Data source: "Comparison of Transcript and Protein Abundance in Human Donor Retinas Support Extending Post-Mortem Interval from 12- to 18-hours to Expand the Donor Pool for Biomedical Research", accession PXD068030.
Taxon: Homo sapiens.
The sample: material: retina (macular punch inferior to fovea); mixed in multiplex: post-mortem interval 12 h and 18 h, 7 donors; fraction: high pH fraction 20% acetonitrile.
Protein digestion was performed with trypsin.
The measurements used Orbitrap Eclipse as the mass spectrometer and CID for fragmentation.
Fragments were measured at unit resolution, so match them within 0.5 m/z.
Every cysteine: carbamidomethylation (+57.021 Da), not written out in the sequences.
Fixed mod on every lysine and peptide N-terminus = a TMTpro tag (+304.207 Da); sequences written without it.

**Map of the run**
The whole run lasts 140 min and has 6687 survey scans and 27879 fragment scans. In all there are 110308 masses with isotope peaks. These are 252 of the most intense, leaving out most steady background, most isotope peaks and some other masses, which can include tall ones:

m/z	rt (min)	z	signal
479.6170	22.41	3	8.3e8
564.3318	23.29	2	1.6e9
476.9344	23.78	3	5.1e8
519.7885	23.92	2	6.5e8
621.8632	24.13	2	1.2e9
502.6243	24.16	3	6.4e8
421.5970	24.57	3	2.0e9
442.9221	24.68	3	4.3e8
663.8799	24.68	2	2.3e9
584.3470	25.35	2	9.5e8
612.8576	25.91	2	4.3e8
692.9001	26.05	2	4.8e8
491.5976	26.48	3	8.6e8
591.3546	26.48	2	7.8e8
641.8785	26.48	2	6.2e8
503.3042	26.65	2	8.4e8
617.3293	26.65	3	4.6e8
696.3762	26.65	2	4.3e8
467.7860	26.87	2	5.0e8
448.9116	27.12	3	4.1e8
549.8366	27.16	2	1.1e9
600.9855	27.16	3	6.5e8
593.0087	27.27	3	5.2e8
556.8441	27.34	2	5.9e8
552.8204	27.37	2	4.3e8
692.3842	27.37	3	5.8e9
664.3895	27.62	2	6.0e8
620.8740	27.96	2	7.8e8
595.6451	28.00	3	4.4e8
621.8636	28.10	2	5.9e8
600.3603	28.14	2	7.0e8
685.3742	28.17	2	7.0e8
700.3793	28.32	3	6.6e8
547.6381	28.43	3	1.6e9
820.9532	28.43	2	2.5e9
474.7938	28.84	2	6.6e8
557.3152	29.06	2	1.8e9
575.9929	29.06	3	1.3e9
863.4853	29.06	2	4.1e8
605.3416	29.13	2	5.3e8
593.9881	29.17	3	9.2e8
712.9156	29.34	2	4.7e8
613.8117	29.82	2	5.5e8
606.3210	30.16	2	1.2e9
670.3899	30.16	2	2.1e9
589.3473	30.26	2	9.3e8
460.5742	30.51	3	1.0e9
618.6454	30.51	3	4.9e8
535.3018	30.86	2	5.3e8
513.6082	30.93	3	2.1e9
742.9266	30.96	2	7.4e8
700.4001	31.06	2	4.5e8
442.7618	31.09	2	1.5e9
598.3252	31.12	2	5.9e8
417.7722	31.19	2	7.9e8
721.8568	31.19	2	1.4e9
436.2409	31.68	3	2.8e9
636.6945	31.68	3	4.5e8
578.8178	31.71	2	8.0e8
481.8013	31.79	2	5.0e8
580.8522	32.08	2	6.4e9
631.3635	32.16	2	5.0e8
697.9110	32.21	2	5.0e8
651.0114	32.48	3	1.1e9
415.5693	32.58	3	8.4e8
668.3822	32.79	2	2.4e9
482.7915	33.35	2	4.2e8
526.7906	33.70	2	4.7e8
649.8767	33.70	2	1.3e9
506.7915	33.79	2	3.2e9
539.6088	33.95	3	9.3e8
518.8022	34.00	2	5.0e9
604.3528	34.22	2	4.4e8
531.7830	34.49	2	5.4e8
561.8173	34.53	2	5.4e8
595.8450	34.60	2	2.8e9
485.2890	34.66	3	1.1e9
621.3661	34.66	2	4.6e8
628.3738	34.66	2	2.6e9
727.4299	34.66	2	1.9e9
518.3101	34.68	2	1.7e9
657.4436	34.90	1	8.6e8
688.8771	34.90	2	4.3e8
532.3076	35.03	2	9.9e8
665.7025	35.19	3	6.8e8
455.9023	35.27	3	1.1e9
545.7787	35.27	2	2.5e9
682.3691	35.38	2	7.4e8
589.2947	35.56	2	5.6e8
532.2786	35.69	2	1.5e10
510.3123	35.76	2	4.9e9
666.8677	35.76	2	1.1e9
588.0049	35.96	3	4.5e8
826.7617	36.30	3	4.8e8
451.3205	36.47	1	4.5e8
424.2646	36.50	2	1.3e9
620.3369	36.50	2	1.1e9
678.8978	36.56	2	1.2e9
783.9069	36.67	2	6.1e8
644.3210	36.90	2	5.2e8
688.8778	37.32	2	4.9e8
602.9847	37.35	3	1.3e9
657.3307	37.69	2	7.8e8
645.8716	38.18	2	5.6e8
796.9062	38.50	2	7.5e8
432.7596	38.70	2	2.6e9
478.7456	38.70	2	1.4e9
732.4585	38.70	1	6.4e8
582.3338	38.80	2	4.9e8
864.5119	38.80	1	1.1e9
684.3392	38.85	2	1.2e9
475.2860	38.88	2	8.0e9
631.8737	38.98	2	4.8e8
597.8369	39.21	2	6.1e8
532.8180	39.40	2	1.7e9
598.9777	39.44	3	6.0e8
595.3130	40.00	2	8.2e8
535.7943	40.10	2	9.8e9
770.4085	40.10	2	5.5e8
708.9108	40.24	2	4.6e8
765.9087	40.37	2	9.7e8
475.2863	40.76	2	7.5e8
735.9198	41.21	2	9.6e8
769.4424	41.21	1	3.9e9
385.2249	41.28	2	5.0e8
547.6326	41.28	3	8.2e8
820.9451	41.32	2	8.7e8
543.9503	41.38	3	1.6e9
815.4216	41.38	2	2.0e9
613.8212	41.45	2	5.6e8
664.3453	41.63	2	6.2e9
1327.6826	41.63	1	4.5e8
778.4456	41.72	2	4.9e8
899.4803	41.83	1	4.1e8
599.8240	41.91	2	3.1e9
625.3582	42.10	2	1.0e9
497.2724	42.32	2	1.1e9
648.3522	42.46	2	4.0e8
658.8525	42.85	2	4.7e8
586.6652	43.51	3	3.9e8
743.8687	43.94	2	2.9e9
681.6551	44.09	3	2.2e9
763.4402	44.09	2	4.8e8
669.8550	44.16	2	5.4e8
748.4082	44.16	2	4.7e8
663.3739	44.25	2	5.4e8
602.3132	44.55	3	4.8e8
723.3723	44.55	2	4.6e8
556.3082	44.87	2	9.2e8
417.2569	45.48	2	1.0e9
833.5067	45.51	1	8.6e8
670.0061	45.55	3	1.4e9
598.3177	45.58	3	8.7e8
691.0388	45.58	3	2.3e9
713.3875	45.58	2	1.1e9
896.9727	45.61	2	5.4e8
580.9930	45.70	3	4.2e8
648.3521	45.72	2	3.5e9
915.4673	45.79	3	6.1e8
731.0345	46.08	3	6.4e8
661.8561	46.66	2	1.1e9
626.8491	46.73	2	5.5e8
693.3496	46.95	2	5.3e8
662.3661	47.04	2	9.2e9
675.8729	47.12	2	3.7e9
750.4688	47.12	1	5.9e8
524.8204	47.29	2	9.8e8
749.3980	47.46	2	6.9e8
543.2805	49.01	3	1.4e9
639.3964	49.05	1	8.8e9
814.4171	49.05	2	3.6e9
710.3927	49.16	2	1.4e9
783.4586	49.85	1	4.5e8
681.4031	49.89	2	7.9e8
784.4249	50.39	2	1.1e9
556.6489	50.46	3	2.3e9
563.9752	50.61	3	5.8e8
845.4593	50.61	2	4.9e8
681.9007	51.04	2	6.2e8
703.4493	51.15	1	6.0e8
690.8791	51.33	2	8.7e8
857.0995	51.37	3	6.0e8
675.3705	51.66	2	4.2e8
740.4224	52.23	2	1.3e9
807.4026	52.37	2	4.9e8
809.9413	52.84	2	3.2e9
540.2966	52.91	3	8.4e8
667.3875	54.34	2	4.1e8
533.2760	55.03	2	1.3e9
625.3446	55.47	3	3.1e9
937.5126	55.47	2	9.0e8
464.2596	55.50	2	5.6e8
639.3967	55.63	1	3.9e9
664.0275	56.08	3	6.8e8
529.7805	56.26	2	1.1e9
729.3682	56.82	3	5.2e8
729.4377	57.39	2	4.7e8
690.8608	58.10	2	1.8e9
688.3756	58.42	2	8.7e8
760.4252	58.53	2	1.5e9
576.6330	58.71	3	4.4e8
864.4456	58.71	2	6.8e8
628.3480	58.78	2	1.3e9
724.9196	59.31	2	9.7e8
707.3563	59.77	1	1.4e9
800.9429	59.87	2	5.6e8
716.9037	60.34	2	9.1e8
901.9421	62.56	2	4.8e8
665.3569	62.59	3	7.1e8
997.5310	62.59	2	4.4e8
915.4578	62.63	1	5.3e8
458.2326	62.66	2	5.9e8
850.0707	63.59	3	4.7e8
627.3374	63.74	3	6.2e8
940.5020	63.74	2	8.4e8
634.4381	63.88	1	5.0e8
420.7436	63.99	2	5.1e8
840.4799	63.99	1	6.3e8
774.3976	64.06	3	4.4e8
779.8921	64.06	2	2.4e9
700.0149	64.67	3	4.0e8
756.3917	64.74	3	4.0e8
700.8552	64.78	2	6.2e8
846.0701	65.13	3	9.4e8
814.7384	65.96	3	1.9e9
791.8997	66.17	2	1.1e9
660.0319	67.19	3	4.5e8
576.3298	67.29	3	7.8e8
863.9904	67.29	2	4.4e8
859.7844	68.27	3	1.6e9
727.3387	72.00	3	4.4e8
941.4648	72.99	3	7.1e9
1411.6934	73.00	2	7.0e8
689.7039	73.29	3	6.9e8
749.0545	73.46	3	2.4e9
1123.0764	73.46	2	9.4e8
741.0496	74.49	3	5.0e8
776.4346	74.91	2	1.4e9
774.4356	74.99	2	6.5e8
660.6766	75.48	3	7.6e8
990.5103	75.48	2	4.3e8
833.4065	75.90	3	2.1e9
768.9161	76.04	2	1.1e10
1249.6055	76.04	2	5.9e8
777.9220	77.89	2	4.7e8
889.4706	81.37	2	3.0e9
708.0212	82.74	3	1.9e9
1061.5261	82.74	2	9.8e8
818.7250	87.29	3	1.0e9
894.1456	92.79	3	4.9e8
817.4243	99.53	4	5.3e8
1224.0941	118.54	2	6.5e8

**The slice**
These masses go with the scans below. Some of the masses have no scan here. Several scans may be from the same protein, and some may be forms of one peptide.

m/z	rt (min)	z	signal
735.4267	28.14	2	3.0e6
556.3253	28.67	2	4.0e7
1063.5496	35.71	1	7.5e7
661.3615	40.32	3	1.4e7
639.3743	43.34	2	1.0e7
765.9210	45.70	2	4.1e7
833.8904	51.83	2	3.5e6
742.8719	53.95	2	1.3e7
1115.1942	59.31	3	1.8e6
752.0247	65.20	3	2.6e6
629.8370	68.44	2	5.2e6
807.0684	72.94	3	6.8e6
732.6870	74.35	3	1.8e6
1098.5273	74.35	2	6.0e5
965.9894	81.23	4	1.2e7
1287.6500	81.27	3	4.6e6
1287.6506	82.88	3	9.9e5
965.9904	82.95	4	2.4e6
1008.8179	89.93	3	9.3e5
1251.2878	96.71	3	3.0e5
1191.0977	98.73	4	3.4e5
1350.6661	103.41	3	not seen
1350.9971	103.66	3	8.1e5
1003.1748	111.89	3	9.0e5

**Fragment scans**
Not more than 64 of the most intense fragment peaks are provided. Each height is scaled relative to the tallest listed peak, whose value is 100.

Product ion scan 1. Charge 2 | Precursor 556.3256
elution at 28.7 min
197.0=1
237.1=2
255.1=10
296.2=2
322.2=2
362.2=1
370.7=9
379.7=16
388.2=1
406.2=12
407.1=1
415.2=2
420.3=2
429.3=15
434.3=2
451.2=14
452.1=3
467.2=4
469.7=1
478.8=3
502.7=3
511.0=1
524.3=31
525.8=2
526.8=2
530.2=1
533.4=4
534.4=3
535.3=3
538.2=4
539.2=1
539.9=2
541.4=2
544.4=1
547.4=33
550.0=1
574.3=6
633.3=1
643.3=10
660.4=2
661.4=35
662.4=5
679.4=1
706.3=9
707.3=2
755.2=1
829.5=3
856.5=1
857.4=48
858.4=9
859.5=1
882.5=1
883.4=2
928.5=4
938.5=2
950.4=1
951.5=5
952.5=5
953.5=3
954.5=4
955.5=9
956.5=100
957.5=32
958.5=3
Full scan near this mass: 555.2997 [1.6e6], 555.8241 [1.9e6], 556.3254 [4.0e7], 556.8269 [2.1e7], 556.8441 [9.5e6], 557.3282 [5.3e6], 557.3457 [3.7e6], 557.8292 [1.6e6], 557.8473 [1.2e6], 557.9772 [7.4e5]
Best hit: TPASPVVH (99%)
Labelled peaks: {"y2": 255.1, "y4": 451.2, "y5": 538.2, "y7": 706.3, "b1": 406.2, "b3": 574.3, "b4": 661.4, "b6": 857.4, "b7": 956.5, "y2-H2O": 237.1, "b4-H2O": 643.3, "a6": 829.5, "a7": 928.5, "prec-H2O++": 547.4, "b1 13C": 407.1, "y4 13C": 452.1, "y5 13C": 539.2, "b4 13C": 662.4, "y7 13C": 707.3, "b6 13C": 858.4, "b7 13C": 957.5}

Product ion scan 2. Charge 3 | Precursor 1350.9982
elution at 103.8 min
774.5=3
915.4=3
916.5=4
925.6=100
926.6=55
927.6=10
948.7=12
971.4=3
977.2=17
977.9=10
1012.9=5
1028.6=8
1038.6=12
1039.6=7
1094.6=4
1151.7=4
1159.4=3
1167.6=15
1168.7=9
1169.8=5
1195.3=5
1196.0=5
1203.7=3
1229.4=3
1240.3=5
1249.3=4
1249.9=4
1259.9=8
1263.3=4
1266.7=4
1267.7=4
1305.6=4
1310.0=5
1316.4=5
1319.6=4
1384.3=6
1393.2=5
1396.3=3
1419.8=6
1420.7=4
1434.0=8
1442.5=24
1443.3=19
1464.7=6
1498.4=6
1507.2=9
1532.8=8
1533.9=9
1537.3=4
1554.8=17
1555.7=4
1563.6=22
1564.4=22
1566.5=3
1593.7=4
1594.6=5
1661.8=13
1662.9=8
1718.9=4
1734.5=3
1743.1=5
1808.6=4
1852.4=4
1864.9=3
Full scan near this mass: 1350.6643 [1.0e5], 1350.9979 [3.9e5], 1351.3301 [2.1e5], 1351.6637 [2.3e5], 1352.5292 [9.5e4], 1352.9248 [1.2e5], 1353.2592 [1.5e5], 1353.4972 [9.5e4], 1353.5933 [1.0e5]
Best hit: LELIEDDDTALESDYAGPGDTMQVELPPLEINSR selected as M+1 (60%); or LELIEDDDTALESDYAGPGDTMQ(+0.98)VELPPLEINSR (20%)
Deamidation and a 13C precursor both add about 1 Da.
Labelled peaks for the leading candidate: {"y8": 925.6, "y9": 1038.6, "y10": 1167.6, "y11": 1266.7, "y17++": 948.7, "y18++": 977.2, "y21++": 1151.7, "y22++": 1195.3, "y23++": 1259.9, "y24++": 1316.4, "b10": 1419.8, "b11": 1532.8, "b12": 1661.8, "b24++": 1442.5, "b26++": 1563.6, "b22-H2O++": 1319.6, "y8 13C": 926.6, "y9 13C": 1039.6, "y10 13C": 1168.7, "y11 13C": 1267.7, "b10 13C": 1420.7, "b11 13C": 1533.9, "b12 13C": 1662.9}

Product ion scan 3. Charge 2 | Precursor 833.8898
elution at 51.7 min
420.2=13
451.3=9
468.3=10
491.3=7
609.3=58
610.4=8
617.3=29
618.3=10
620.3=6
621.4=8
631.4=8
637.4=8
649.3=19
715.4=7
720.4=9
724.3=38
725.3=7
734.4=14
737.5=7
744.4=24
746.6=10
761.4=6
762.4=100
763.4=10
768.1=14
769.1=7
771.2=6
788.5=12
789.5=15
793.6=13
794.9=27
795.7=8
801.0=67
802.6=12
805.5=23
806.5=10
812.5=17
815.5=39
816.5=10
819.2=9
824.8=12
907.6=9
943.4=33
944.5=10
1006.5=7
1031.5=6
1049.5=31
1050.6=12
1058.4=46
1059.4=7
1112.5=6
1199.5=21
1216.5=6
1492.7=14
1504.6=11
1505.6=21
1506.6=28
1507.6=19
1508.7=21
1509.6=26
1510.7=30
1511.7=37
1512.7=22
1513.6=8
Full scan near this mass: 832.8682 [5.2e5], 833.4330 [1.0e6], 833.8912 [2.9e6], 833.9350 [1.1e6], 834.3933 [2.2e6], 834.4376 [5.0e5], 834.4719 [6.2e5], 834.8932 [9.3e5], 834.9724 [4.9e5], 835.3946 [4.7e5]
Best hit: YSCIDDSAFER (99%)
Labelled peaks: {"y3": 451.3, "y5": 609.3, "y6": 724.3, "y7++": 420.2, "y9": 1112.5, "y10": 1199.5, "b1": 468.3, "b3": 715.4, "b5": 943.4, "b6": 1058.4, "b8": 1216.5, "b10": 1492.7, "prec-H2O++": 824.8, "y5 13C": 610.4, "y6 13C": 725.3, "b5 13C": 944.5, "b6 13C": 1059.4}

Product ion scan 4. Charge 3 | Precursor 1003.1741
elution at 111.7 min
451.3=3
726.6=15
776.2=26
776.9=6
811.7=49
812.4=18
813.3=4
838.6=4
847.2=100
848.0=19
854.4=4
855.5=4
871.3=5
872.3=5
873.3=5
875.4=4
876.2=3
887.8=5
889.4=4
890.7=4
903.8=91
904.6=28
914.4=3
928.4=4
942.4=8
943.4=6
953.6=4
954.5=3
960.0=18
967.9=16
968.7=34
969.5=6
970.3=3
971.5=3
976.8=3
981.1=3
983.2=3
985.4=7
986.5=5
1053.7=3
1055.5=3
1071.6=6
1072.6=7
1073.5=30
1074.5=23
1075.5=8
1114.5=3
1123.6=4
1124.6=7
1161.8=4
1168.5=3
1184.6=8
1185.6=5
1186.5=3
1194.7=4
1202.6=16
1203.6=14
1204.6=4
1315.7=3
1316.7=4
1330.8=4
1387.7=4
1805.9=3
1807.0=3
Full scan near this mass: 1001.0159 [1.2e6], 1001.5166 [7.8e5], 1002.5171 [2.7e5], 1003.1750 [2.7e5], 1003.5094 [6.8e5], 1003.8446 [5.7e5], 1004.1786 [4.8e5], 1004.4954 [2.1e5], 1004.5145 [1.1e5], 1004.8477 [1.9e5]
Best hit: QEEAFTLAQEVAALEPTDDNSLQAL (90%)
Labelled peaks: {"y8": 875.4, "y10": 1073.5, "y11": 1202.6, "y12": 1315.7, "b7": 1123.6, "b8": 1194.7, "b10++": 726.6, "b11++": 776.2, "b12++": 811.7, "b13++": 847.2, "b14": 1805.9, "b14++": 903.8, "b15++": 967.9, "b18++": 1124.6, "y10-H2O": 1055.5, "y11-H2O": 1184.6, "y10 13C": 1074.5, "y11 13C": 1203.6, "b14 13C": 1807.0}

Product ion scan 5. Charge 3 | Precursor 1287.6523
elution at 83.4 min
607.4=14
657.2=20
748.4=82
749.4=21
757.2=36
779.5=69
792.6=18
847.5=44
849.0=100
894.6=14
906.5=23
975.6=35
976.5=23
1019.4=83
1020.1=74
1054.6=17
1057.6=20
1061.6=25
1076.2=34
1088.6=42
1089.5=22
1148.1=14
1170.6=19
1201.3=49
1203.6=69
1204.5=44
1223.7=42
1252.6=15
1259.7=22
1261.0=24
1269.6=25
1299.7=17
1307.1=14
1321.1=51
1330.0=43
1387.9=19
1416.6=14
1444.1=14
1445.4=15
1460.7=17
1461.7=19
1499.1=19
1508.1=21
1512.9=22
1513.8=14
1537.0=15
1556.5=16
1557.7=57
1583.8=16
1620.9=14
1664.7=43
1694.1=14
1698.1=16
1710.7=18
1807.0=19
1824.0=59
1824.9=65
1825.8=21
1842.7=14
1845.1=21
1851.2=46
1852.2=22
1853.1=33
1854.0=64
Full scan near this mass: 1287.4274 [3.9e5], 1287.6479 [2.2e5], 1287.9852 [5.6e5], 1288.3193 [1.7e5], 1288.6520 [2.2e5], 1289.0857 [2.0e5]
Best hit: NDVDVQIDQESYLPEDIAGGVEIYN(+0.98)GDRK (90%)
Labelled peaks: {"y2": 607.4, "y4": 779.5, "y5": 894.6, "y6": 1057.6, "y7": 1170.6, "y8": 1299.7, "y11": 1512.9, "y11++": 757.2, "y12": 1583.8, "y12++": 792.6, "y13++": 849.0, "y14++": 906.5, "y16++": 1019.4, "y17++": 1076.2, "y19++": 1201.3, "y21++": 1330.0, "y23++": 1444.1, "y24++": 1508.1, "y25++": 1557.7, "y27++": 1664.7, "b4": 748.4, "b5": 847.5, "b6": 975.6, "b7": 1088.6, "b10": 1460.7, "b13": 1824.0, "b13-NH3": 1807.0, "b8 or b19++": 1203.6, "b4 13C": 749.4, "b6 13C": 976.5, "b7 13C": 1089.5, "b10 13C": 1461.7, "y11 13C": 1513.8, "b13 13C": 1824.9}

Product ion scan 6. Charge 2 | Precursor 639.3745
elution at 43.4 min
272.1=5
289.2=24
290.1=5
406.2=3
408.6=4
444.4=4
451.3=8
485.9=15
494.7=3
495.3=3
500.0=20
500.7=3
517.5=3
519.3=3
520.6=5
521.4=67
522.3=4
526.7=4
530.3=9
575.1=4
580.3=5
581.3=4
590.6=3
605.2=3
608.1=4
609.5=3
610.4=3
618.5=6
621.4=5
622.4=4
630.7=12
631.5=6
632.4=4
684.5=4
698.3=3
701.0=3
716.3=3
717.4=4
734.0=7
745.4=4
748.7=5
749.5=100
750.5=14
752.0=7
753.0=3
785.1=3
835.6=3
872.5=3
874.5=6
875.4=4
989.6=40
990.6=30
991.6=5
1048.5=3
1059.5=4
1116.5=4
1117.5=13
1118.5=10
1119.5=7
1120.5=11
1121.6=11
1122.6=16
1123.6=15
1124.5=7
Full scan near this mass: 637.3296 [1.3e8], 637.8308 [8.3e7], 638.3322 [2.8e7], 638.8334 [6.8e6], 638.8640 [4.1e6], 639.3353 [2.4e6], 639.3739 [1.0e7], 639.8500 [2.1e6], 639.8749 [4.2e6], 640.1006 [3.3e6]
Best hit: TIIIEDNR (90%)
Labelled peaks: {"y2": 289.2, "y7": 872.5, "b1": 406.2, "b2": 519.3, "b4": 745.4, "b5": 874.5, "b6": 989.6, "y2-NH3": 272.1, "prec-H2O++": 630.7, "b5 13C": 875.4, "b6 13C": 990.6}

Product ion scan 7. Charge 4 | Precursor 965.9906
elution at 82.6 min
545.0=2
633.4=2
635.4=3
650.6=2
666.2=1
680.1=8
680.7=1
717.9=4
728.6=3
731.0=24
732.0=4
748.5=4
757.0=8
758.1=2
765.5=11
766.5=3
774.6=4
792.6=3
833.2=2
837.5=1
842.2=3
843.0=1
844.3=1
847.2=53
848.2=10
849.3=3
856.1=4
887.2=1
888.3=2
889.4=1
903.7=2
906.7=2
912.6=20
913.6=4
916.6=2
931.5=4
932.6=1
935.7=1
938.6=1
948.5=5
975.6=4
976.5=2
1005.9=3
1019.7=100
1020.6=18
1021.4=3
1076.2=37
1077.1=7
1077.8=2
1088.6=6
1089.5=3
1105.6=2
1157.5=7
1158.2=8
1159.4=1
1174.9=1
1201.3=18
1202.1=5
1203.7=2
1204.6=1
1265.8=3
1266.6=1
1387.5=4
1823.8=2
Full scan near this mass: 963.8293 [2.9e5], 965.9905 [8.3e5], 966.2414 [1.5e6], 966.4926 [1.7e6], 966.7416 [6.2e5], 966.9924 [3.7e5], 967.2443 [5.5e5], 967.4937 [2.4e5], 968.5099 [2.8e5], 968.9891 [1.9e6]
The same neutral mass as scan 5, at another charge. Recurring here: scan 5's b7, b13, y11++, y12++, y14++, y16++, y17++ and y19++.
Best hit: NDVDVQIDQESYLPEDIAGGVEIYN(+0.98)GDRK (85%)
Labelled peaks: {"y10++": 728.6, "y11++": 757.0, "y12++": 792.6, "y14++": 906.7, "y16++": 1019.7, "y17++": 1076.2, "y17+++": 717.9, "y18++": 1157.5, "y19++": 1201.3, "y20++": 1265.8, "y22++": 1387.5, "b3": 633.4, "b4": 748.5, "b6": 975.6, "b7": 1088.6, "b10++": 731.0, "b13": 1823.8, "b13++": 912.6, "b11-H2O++": 765.5, "b5 or b12-H2O++": 847.2, "b6 13C": 976.5, "b7 13C": 1089.5}

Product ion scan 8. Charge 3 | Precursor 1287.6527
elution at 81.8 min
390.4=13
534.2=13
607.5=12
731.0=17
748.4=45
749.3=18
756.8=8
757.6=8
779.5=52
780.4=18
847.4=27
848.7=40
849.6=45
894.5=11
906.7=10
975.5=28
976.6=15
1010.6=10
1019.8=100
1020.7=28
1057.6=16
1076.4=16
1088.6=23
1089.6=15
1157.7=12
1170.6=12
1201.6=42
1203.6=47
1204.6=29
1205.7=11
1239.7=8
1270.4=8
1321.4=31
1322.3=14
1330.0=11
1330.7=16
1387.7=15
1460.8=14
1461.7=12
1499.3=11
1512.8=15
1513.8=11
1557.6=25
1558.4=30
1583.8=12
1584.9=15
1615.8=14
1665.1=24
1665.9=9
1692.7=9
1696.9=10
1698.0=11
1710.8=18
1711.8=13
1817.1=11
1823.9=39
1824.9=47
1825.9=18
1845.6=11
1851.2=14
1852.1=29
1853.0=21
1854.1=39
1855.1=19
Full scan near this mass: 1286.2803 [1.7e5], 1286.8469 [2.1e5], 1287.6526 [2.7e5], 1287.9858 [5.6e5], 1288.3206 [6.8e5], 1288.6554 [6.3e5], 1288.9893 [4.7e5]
Same precursor as scan 5, but 2 min earlier. Recurring here: that scan's y11++, y12, y14++, y16++, y17++, y19++, y21++ and y25++.
Best hit: NDVDVQIDQESYLPEDIAGGVEIYN(+0.98)GDRK (90%)
Labelled peaks: {"y2": 607.5, "y4": 779.5, "y4++": 390.4, "y5": 894.5, "y6": 1057.6, "y7": 1170.6, "y11": 1512.8, "y11++": 756.8, "y12": 1583.8, "y13": 1696.9, "y14++": 906.7, "y16++": 1019.8, "y17++": 1076.4, "y18++": 1157.7, "y19++": 1201.6, "y21++": 1330.0, "y22++": 1387.7, "y25++": 1557.6, "b2": 534.2, "b4": 748.4, "b5": 847.4, "b6": 975.5, "b7": 1088.6, "b10": 1460.8, "b10++": 731.0, "b12": 1710.8, "b13": 1823.9, "y16-H2O++": 1010.6, "b12-H2O": 1692.7, "b8 or b19++": 1203.6, "b4 13C": 749.3, "y4 13C": 780.4, "b6 13C": 976.6, "b7 13C": 1089.6, "b10 13C": 1461.7, "y11 13C": 1513.8, "y13 13C": 1698.0, "b12 13C": 1711.8, "b13 13C": 1824.9}

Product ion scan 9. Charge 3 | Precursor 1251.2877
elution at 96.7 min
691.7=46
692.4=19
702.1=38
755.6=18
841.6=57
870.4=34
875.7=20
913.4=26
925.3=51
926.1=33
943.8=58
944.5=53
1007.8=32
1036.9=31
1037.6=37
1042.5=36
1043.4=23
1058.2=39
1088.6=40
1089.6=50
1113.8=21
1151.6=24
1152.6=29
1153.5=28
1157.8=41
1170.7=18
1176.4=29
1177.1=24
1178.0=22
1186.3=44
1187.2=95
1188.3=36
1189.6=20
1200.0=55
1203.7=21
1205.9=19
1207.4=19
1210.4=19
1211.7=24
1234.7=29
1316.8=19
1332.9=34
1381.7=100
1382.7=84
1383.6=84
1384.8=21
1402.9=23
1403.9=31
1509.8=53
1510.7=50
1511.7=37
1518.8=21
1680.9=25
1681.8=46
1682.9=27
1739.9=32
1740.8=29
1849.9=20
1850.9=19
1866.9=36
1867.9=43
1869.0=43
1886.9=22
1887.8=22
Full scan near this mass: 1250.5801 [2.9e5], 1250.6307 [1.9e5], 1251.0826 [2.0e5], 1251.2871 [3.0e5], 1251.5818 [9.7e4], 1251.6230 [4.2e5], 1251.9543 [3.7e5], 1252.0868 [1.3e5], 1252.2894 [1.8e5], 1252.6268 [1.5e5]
Best hit: LEVEAEIDQADYSVFTQQPLEEEMDSK (90%)
Labelled peaks: {"y5": 913.4, "y6": 1042.5, "y9": 1381.7, "y9++": 691.7, "y10": 1509.8, "y10++": 755.6, "y13++": 943.8, "y15++": 1036.9, "y20++": 1332.9, "b7": 1088.6, "b8": 1203.7, "b10": 1402.9, "b12": 1680.9, "b14": 1866.9, "b15++": 1007.8, "b16++": 1058.2, "b18++": 1186.3, "b19++": 1234.7, "b13-H2O++": 875.7, "b14-H2O++": 925.3, "b18-H2O++": 1177.1, "y6 13C": 1043.4, "y9 13C": 1382.7, "y10 13C": 1510.7, "b14 13C": 1867.9}

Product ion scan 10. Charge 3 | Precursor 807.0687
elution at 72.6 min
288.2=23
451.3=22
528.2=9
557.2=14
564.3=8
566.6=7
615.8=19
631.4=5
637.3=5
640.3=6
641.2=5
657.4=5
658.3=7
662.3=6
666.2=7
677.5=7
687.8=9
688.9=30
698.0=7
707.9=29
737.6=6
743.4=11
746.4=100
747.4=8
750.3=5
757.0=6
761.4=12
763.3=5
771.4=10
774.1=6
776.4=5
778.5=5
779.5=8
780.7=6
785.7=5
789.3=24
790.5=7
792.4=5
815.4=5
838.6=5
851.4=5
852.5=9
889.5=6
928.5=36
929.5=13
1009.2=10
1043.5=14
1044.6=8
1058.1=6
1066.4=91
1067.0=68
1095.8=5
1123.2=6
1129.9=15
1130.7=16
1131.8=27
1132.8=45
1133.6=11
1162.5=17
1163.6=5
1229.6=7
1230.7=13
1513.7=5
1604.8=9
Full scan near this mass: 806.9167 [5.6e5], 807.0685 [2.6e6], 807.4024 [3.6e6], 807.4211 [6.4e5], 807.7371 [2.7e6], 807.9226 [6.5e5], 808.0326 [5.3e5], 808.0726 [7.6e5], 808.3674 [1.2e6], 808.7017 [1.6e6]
Best hit: SMNLRPEEDDIPWEDLR (99%)
Labelled peaks: {"y2": 288.2, "y6": 815.4, "y7": 928.5, "y8": 1043.5, "y12": 1513.7, "b3": 637.3, "b4": 750.3, "b7": 1132.8, "b8++": 631.4, "b9++": 688.9, "b10++": 746.4, "b11": 1604.8, "b12++": 851.4, "b14++": 1009.2, "b15++": 1066.4, "b16++": 1123.2, "b5-NH3": 889.5, "y7 13C": 929.5, "y8 13C": 1044.6, "b7 13C": 1133.6}

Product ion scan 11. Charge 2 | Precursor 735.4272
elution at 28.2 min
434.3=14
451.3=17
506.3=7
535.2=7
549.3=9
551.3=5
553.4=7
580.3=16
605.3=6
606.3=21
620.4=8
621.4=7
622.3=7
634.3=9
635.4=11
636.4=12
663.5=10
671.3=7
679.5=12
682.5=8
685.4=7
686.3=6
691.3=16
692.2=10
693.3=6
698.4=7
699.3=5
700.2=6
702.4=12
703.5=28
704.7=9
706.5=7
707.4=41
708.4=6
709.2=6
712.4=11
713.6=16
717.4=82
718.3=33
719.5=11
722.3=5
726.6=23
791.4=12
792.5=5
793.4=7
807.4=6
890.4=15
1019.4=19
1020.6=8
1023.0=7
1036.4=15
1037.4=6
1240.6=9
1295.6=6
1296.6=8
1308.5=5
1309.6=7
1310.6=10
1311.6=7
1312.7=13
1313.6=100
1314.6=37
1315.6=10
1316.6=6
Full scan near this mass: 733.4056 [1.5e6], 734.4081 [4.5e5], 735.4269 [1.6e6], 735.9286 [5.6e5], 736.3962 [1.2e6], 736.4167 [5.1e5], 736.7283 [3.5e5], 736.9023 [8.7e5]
Best hit: ETQQVEK (80%); or TEAANVEK (20%)
Different peptides fit this precursor.
Labelled peaks for the leading candidate: {"y1": 451.3, "y2": 580.3, "y3": 679.5, "y4": 807.4, "y6": 1036.4, "b2": 535.2, "b4": 791.4, "b5": 890.4, "b6": 1019.4, "a3": 635.4, "b1 or y1-NH3": 434.3, "prec-H2O++": 726.6, "b4 13C": 792.5, "b6 13C": 1020.6, "y6 13C": 1037.4}

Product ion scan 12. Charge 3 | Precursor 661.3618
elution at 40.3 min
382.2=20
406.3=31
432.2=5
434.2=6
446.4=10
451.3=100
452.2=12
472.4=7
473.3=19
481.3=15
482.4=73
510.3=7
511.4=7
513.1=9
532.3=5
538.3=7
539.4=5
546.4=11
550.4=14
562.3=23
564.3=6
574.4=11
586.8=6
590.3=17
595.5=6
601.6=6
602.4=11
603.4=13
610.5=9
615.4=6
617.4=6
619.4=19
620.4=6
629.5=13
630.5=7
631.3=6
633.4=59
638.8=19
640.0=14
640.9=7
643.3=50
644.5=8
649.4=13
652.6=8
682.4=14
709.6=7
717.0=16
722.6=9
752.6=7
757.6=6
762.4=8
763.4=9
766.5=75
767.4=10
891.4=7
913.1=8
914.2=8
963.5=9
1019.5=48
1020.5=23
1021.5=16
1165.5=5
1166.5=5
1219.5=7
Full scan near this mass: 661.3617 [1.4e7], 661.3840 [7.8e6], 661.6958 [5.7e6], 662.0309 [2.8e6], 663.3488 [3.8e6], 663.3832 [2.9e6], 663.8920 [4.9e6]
Best hit: QLSEEQPSGN(+0.98)GVK (90%)
Labelled peaks: {"y1": 451.3, "y2": 550.4, "y4": 722.6, "y7": 963.5, "y7++": 482.4, "b3": 633.4, "b5": 891.4, "b5++": 446.4, "b6": 1019.5, "b6++": 510.3, "b11++": 717.0, "b12++": 766.5, "y2-H2O": 532.3, "y3-NH3": 590.3, "y7-H2O++": 473.3, "b3-H2O": 615.4, "b2 or y8++": 546.4, "y1 13C": 452.2, "b6 13C": 1020.5}

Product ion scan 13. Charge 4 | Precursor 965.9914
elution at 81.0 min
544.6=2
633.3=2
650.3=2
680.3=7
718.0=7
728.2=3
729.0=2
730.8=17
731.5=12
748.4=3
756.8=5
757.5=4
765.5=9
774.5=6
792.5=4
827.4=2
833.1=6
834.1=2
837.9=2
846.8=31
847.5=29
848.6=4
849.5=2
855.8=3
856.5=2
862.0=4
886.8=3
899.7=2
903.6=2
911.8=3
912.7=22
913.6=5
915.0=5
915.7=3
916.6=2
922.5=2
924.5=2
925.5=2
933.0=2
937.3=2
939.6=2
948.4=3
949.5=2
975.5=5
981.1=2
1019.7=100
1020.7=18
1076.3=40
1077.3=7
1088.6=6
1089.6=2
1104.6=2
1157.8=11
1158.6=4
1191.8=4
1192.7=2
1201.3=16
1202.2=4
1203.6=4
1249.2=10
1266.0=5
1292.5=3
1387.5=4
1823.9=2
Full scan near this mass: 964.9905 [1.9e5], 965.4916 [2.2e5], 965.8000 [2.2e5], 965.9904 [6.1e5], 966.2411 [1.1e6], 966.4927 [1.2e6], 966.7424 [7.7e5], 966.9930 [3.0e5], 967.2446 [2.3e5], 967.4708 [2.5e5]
Same neutral mass as scan 8, at another charge. The peaks in common include that scan's b7, b10++, b13, y16++, y17++, y18++, y19++ and y22++.
Best hit: NDVDVQIDQESYLPEDIAGGVEIYN(+0.98)GDRK (85%)
Labelled peaks: {"y12++": 792.5, "y16++": 1019.7, "y16+++": 680.3, "y17++": 1076.3, "y17+++": 718.0, "y18++": 1157.8, "y19++": 1201.3, "y20++": 1266.0, "y22++": 1387.5, "b3": 633.3, "b4": 748.4, "b5": 847.5, "b6": 975.5, "b7": 1088.6, "b10++": 730.8, "b13": 1823.9, "b13++": 912.7, "b5 13C": 848.6, "b7 13C": 1089.6}

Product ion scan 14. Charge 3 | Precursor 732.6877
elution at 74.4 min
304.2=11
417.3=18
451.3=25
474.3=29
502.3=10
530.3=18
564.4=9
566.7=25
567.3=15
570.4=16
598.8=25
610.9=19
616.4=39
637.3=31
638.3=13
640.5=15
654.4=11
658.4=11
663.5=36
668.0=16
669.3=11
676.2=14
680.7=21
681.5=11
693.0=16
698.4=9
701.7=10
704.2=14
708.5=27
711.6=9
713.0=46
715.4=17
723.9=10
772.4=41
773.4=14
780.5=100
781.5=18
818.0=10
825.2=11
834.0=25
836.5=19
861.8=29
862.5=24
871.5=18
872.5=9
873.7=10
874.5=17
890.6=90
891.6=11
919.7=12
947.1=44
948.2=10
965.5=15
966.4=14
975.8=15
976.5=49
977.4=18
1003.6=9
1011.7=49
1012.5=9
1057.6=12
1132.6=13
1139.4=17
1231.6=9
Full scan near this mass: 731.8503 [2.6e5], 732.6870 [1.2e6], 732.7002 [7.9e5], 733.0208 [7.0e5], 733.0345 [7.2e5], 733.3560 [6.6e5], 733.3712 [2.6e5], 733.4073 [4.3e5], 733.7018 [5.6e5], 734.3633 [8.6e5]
Best hit: YDDYDYGEVNQLLER (99%)
Labelled peaks: {"y2": 304.2, "y3": 417.3, "y4": 530.3, "y5": 658.4, "y6": 772.4, "y7": 871.5, "y9": 1057.6, "y10++": 610.9, "b3": 698.4, "b5": 976.5, "b6": 1139.4, "b7++": 598.8, "b8++": 663.5, "b9++": 713.0, "b11++": 834.0, "b12++": 890.6, "b13++": 947.1, "b14++": 1011.7, "b8-H2O++": 654.4, "y6 13C": 773.4, "y7 13C": 872.5, "b5 13C": 977.4}

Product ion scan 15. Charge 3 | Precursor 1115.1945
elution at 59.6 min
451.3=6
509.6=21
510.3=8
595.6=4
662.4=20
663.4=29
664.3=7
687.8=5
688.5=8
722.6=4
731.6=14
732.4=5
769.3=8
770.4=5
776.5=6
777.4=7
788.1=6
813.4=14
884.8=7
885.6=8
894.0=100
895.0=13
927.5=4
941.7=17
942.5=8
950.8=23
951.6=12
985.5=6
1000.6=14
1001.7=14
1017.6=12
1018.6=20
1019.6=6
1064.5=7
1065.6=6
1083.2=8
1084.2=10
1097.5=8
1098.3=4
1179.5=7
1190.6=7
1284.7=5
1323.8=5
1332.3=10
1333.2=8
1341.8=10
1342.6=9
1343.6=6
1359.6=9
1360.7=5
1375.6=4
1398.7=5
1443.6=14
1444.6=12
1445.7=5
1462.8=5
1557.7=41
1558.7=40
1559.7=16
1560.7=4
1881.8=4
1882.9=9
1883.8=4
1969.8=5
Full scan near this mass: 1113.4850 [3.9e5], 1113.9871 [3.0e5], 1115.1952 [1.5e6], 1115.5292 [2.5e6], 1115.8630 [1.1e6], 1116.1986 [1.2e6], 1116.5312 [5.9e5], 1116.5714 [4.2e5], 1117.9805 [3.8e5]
Best hit: NDQDTWDYTNPNLSGQGDPGSNPN(+0.98)K (70%); or NDQDTWDYTNPNLSGQGDPGSN(+0.98)PNK (10%)
The site of the modification is ambiguous.
Labelled peaks for the leading candidate: {"y1": 451.3, "y3": 663.4, "y7": 1018.6, "y9": 1190.6, "y11": 1375.6, "y11++": 688.5, "y12": 1462.8, "y15++": 894.0, "y16++": 950.8, "y18++": 1083.2, "y22++": 1341.8, "b3": 662.4, "b6": 1064.5, "b7": 1179.5, "b9": 1443.6, "b10": 1557.7, "b13": 1881.8, "b13++": 941.7, "y7-H2O": 1000.6, "y3 13C": 664.3, "y7 13C": 1019.6, "b9 13C": 1444.6, "b10 13C": 1558.7}

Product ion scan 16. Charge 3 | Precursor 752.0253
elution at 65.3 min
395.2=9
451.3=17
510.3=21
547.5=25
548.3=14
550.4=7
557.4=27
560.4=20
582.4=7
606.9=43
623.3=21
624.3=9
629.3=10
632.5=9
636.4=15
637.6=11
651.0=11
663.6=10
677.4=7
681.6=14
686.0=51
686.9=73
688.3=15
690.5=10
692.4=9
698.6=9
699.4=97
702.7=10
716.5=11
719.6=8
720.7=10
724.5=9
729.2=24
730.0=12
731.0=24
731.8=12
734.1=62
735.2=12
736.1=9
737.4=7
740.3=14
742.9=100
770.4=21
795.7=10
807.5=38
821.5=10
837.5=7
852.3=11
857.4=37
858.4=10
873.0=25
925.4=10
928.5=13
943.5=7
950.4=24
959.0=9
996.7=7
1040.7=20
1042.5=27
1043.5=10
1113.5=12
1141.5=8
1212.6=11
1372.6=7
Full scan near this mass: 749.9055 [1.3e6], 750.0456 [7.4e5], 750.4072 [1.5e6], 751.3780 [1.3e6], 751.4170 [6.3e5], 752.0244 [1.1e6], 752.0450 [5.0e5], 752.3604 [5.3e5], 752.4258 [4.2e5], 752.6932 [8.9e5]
Best hit: GEENTDYVNASFIDGYR (99%)
Labelled peaks: {"y3": 395.2, "y4": 510.3, "y5": 623.3, "y6": 770.4, "y7": 857.4, "y8": 928.5, "y9": 1042.5, "y10": 1141.5, "b6": 950.4, "b7": 1113.5, "b8": 1212.6, "b8++": 606.9, "b10++": 699.4, "b11++": 742.9, "b13++": 873.0, "b15++": 959.0, "b16++": 1040.7, "b10-H2O++": 690.5, "b11-H2O++": 734.1, "b12-H2O++": 807.5, "y5 13C": 624.3, "y7 13C": 858.4, "y9 13C": 1043.5}

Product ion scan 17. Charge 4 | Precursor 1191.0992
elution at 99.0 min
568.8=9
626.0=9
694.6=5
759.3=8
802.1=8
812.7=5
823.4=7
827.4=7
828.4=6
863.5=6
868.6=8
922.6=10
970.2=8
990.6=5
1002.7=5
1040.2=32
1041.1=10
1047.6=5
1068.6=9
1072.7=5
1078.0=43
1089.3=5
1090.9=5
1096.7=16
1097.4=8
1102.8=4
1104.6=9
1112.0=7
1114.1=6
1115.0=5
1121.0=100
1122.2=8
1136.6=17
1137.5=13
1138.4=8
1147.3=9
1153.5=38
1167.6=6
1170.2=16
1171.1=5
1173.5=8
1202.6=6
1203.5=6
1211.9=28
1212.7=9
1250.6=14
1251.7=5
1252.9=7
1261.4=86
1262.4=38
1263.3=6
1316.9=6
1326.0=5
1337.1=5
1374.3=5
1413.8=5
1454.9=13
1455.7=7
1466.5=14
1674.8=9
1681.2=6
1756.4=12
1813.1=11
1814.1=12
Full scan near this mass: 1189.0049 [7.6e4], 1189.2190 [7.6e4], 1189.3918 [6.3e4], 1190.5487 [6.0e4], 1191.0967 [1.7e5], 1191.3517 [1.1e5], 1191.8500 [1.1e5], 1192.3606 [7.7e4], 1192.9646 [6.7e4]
Best hit: EEKDGELNVLDDILTEVPEQDDELYNPESEQDK selected as M+1 (85%)
Labelled peaks: {"y3": 694.6, "y4": 823.4, "y7": 1136.6, "y7++": 568.8, "y8": 1250.6, "y8++": 626.0, "y9": 1413.8, "y17++": 1170.2, "b5": 1167.6, "b10++": 868.6, "b13++": 1040.2, "b14++": 1096.7, "b15++": 1147.3, "b16++": 1211.9, "b17++": 1261.4, "b19++": 1374.3, "b24++": 1674.8, "b26++": 1813.1, "b16-H2O++": 1202.6, "y7 13C": 1137.5, "y8 13C": 1251.7}

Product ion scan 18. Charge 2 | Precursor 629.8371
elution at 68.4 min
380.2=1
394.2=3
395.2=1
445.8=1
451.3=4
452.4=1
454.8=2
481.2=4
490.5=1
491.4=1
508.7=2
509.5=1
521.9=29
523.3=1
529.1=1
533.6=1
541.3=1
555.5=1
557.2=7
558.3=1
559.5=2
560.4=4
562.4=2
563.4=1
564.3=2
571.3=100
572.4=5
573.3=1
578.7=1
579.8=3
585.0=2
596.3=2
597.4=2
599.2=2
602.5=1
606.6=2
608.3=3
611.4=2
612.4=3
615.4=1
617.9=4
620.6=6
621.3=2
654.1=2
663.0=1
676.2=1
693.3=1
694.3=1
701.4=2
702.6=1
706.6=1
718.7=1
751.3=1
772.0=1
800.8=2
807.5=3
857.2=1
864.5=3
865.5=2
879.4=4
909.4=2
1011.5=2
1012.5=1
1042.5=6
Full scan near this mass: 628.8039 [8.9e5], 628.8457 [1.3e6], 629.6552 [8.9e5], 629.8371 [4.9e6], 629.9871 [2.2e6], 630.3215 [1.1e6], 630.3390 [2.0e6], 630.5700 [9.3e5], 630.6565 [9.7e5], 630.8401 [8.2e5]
Best hit: ADPYQYVV (90%)
Labelled peaks: {"b5": 879.4, "b6": 1042.5, "b6++": 521.9, "a3": 560.4, "b3-NH3 or b7++": 571.3}

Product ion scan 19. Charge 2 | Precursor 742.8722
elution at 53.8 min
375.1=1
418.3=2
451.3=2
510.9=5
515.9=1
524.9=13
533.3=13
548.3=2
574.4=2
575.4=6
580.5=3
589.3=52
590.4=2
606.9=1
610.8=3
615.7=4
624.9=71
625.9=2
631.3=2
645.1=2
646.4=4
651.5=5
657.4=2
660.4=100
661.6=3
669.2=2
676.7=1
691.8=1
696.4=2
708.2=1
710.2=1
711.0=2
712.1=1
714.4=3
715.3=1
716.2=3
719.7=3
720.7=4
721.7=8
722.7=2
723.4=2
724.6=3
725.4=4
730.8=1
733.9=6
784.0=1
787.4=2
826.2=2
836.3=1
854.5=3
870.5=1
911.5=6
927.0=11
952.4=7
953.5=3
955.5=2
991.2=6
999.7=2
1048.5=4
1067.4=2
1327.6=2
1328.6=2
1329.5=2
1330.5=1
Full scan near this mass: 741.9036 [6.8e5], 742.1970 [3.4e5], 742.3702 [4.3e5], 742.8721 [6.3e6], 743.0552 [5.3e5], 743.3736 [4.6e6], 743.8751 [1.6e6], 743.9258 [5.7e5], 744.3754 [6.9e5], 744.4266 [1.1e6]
Best hit: IDYGTGHEAAF (99%)
Labelled peaks: {"y5": 574.4, "y6": 631.3, "y9": 952.4, "b2": 533.3, "b3": 696.4, "b5": 854.5, "b6": 911.5, "b7": 1048.5, "b7++": 524.9, "b8++": 589.3, "b9++": 624.9, "b10++": 660.4, "y7-H2O": 714.4, "a4": 725.4, "prec-H2O++": 733.9, "y7-H2O 13C": 715.3, "y9 13C": 953.5}

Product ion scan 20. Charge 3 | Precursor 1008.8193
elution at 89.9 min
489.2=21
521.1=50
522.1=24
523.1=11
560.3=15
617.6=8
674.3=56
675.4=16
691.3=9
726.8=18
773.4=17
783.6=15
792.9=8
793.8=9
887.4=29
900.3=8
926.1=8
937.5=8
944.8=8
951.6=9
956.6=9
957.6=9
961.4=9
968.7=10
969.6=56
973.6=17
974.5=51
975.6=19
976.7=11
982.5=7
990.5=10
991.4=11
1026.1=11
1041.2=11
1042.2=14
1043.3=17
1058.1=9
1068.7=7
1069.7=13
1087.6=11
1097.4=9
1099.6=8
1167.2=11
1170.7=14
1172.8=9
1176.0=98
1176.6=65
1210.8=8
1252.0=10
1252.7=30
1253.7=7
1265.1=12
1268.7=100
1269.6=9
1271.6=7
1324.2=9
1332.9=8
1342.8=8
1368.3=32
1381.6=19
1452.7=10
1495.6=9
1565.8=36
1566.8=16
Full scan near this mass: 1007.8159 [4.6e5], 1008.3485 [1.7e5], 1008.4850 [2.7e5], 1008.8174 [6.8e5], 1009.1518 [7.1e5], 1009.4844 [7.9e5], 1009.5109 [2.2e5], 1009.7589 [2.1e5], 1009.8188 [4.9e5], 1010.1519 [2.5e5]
Best hit: INNCMDSLEAIDQELSNVNAQADR (99%)
Labelled peaks: {"y4": 489.2, "y5": 560.3, "y6": 674.3, "y7": 773.4, "y8": 887.4, "y9": 974.5, "y10": 1087.6, "b5": 937.5, "b8": 1252.7, "b9": 1381.6, "b10": 1452.7, "b11": 1565.8, "b11++": 783.6, "b14++": 969.6, "b15++": 1026.1, "b16++": 1069.7, "b18++": 1176.0, "b20++": 1268.7, "b21++": 1332.9, "b22++": 1368.3, "b18-H2O++": 1167.2, "y6 13C": 675.4, "y9 13C": 975.6, "b8 13C": 1253.7, "b11 13C": 1566.8}

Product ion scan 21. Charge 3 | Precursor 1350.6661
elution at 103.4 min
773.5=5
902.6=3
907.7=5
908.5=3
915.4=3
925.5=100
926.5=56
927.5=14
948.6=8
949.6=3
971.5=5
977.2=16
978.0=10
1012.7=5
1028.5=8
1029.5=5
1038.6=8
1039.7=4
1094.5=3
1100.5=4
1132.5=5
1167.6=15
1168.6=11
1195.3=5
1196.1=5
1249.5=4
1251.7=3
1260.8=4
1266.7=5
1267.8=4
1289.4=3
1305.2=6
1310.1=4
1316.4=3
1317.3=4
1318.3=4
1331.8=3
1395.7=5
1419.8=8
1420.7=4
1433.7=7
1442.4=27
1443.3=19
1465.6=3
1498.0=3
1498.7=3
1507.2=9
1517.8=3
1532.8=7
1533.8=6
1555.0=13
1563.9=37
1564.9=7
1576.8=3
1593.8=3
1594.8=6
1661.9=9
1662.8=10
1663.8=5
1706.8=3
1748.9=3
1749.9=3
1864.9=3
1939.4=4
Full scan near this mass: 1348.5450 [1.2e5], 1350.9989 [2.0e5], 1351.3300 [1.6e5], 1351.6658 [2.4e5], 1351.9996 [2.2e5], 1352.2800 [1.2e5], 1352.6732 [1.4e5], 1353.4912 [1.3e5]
Best hit: LELIEDDDTALESDYAGPGDTMQVELPPLEINSR (90%)
Labelled peaks: {"y8": 925.5, "y9": 1038.6, "y10": 1167.6, "y11": 1266.7, "y17++": 948.6, "y18++": 977.2, "y19++": 1012.7, "y24++": 1316.4, "b4": 773.5, "b5": 902.6, "b7": 1132.5, "b10": 1419.8, "b11": 1532.8, "b12": 1661.9, "b13": 1748.9, "b24++": 1442.4, "y8 13C": 926.5, "y9 13C": 1039.7, "y10 13C": 1168.6, "y11 13C": 1267.8, "b10 13C": 1420.7, "b11 13C": 1533.8, "b12 13C": 1662.8, "b13 13C": 1749.9}

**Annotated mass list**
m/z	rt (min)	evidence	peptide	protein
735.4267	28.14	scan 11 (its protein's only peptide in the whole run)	ETQQVEK (uncertain)	GSDMA, if the peptide is right (rests on one peptide)
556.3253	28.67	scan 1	TPASPVVH	HNRNPL
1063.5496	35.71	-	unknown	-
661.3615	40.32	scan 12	QLSEEQPSGN(+0.98)GVK	PCIF1
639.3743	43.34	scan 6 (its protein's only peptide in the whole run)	TIIIEDNR	TIMM21 (rests on one peptide)
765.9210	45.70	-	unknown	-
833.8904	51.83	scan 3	YSCIDDSAFER	PCIF1
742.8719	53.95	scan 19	IDYGTGHEAAF	PTPA
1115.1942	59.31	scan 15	NDQDTWDYTNPNLSGQGDPGSNPN(+0.98)K (site uncertain)	HNRNPL
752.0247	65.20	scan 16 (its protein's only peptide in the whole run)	GEENTDYVNASFIDGYR	PTPRA (rests on one peptide)
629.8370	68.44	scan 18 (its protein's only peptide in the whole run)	ADPYQYVV	ZDHHC3 (rests on one peptide)
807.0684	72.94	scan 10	SMNLRPEEDDIPWEDLR	NAA25
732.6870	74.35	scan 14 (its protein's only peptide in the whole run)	YDDYDYGEVNQLLER	SESN2 (or a close relative) (rests on one peptide)
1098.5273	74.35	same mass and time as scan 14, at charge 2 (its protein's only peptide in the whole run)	YDDYDYGEVNQLLER	SESN2 (or a close relative) (rests on one peptide)
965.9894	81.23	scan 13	NDVDVQIDQESYLPEDIAGGVEIYN(+0.98)GDRK	ATP6V1E1
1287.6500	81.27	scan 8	NDVDVQIDQESYLPEDIAGGVEIYN(+0.98)GDRK	ATP6V1E1
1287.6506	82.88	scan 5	NDVDVQIDQESYLPEDIAGGVEIYN(+0.98)GDRK	ATP6V1E1
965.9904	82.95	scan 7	NDVDVQIDQESYLPEDIAGGVEIYN(+0.98)GDRK	ATP6V1E1
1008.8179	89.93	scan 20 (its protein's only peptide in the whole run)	INNCMDSLEAIDQELSNVNAQADR	TSPYL4 (rests on one peptide)
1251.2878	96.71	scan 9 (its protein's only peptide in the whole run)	LEVEAEIDQADYSVFTQQPLEEEMDSK	ABCA5 (rests on one peptide)
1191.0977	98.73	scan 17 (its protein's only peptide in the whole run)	EEKDGELNVLDDILTEVPEQDDELYNPESEQDK selected as M+1	YTHDC1 (rests on one peptide)
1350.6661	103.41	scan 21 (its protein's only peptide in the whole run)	LELIEDDDTALESDYAGPGDTMQVELPPLEINSR	CYLD (rests on one peptide)
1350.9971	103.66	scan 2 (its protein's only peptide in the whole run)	LELIEDDDTALESDYAGPGDTMQVELPPLEINSR selected as M+1 (uncertain)	CYLD, if the peptide is right (rests on one peptide)
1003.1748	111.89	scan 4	QEEAFTLAQEVAALEPTDDNSLQAL	NAA25

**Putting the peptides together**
- Scans 1 and 15: 2 peptides of Heterogeneous nuclear ribonucleoprotein L (HNRNPL, P14866). These scans cover residues 98-105 and 278-302 of its 589 residues.
- Scans 3 and 12: 2 peptides of mRNA (2'-O-methyladenosine-N(6)-)-methyltransferase (PCIF1, Q9H4Z3). These scans cover residues 114-126 and 453-463 of its 704 residues.
- Scans 4 and 10: 2 peptides of N-alpha-acetyltransferase 25, NatB auxiliary subunit (NAA25, Q14CX7). These scans cover residues 61-85 and 637-653 of its 972 residues.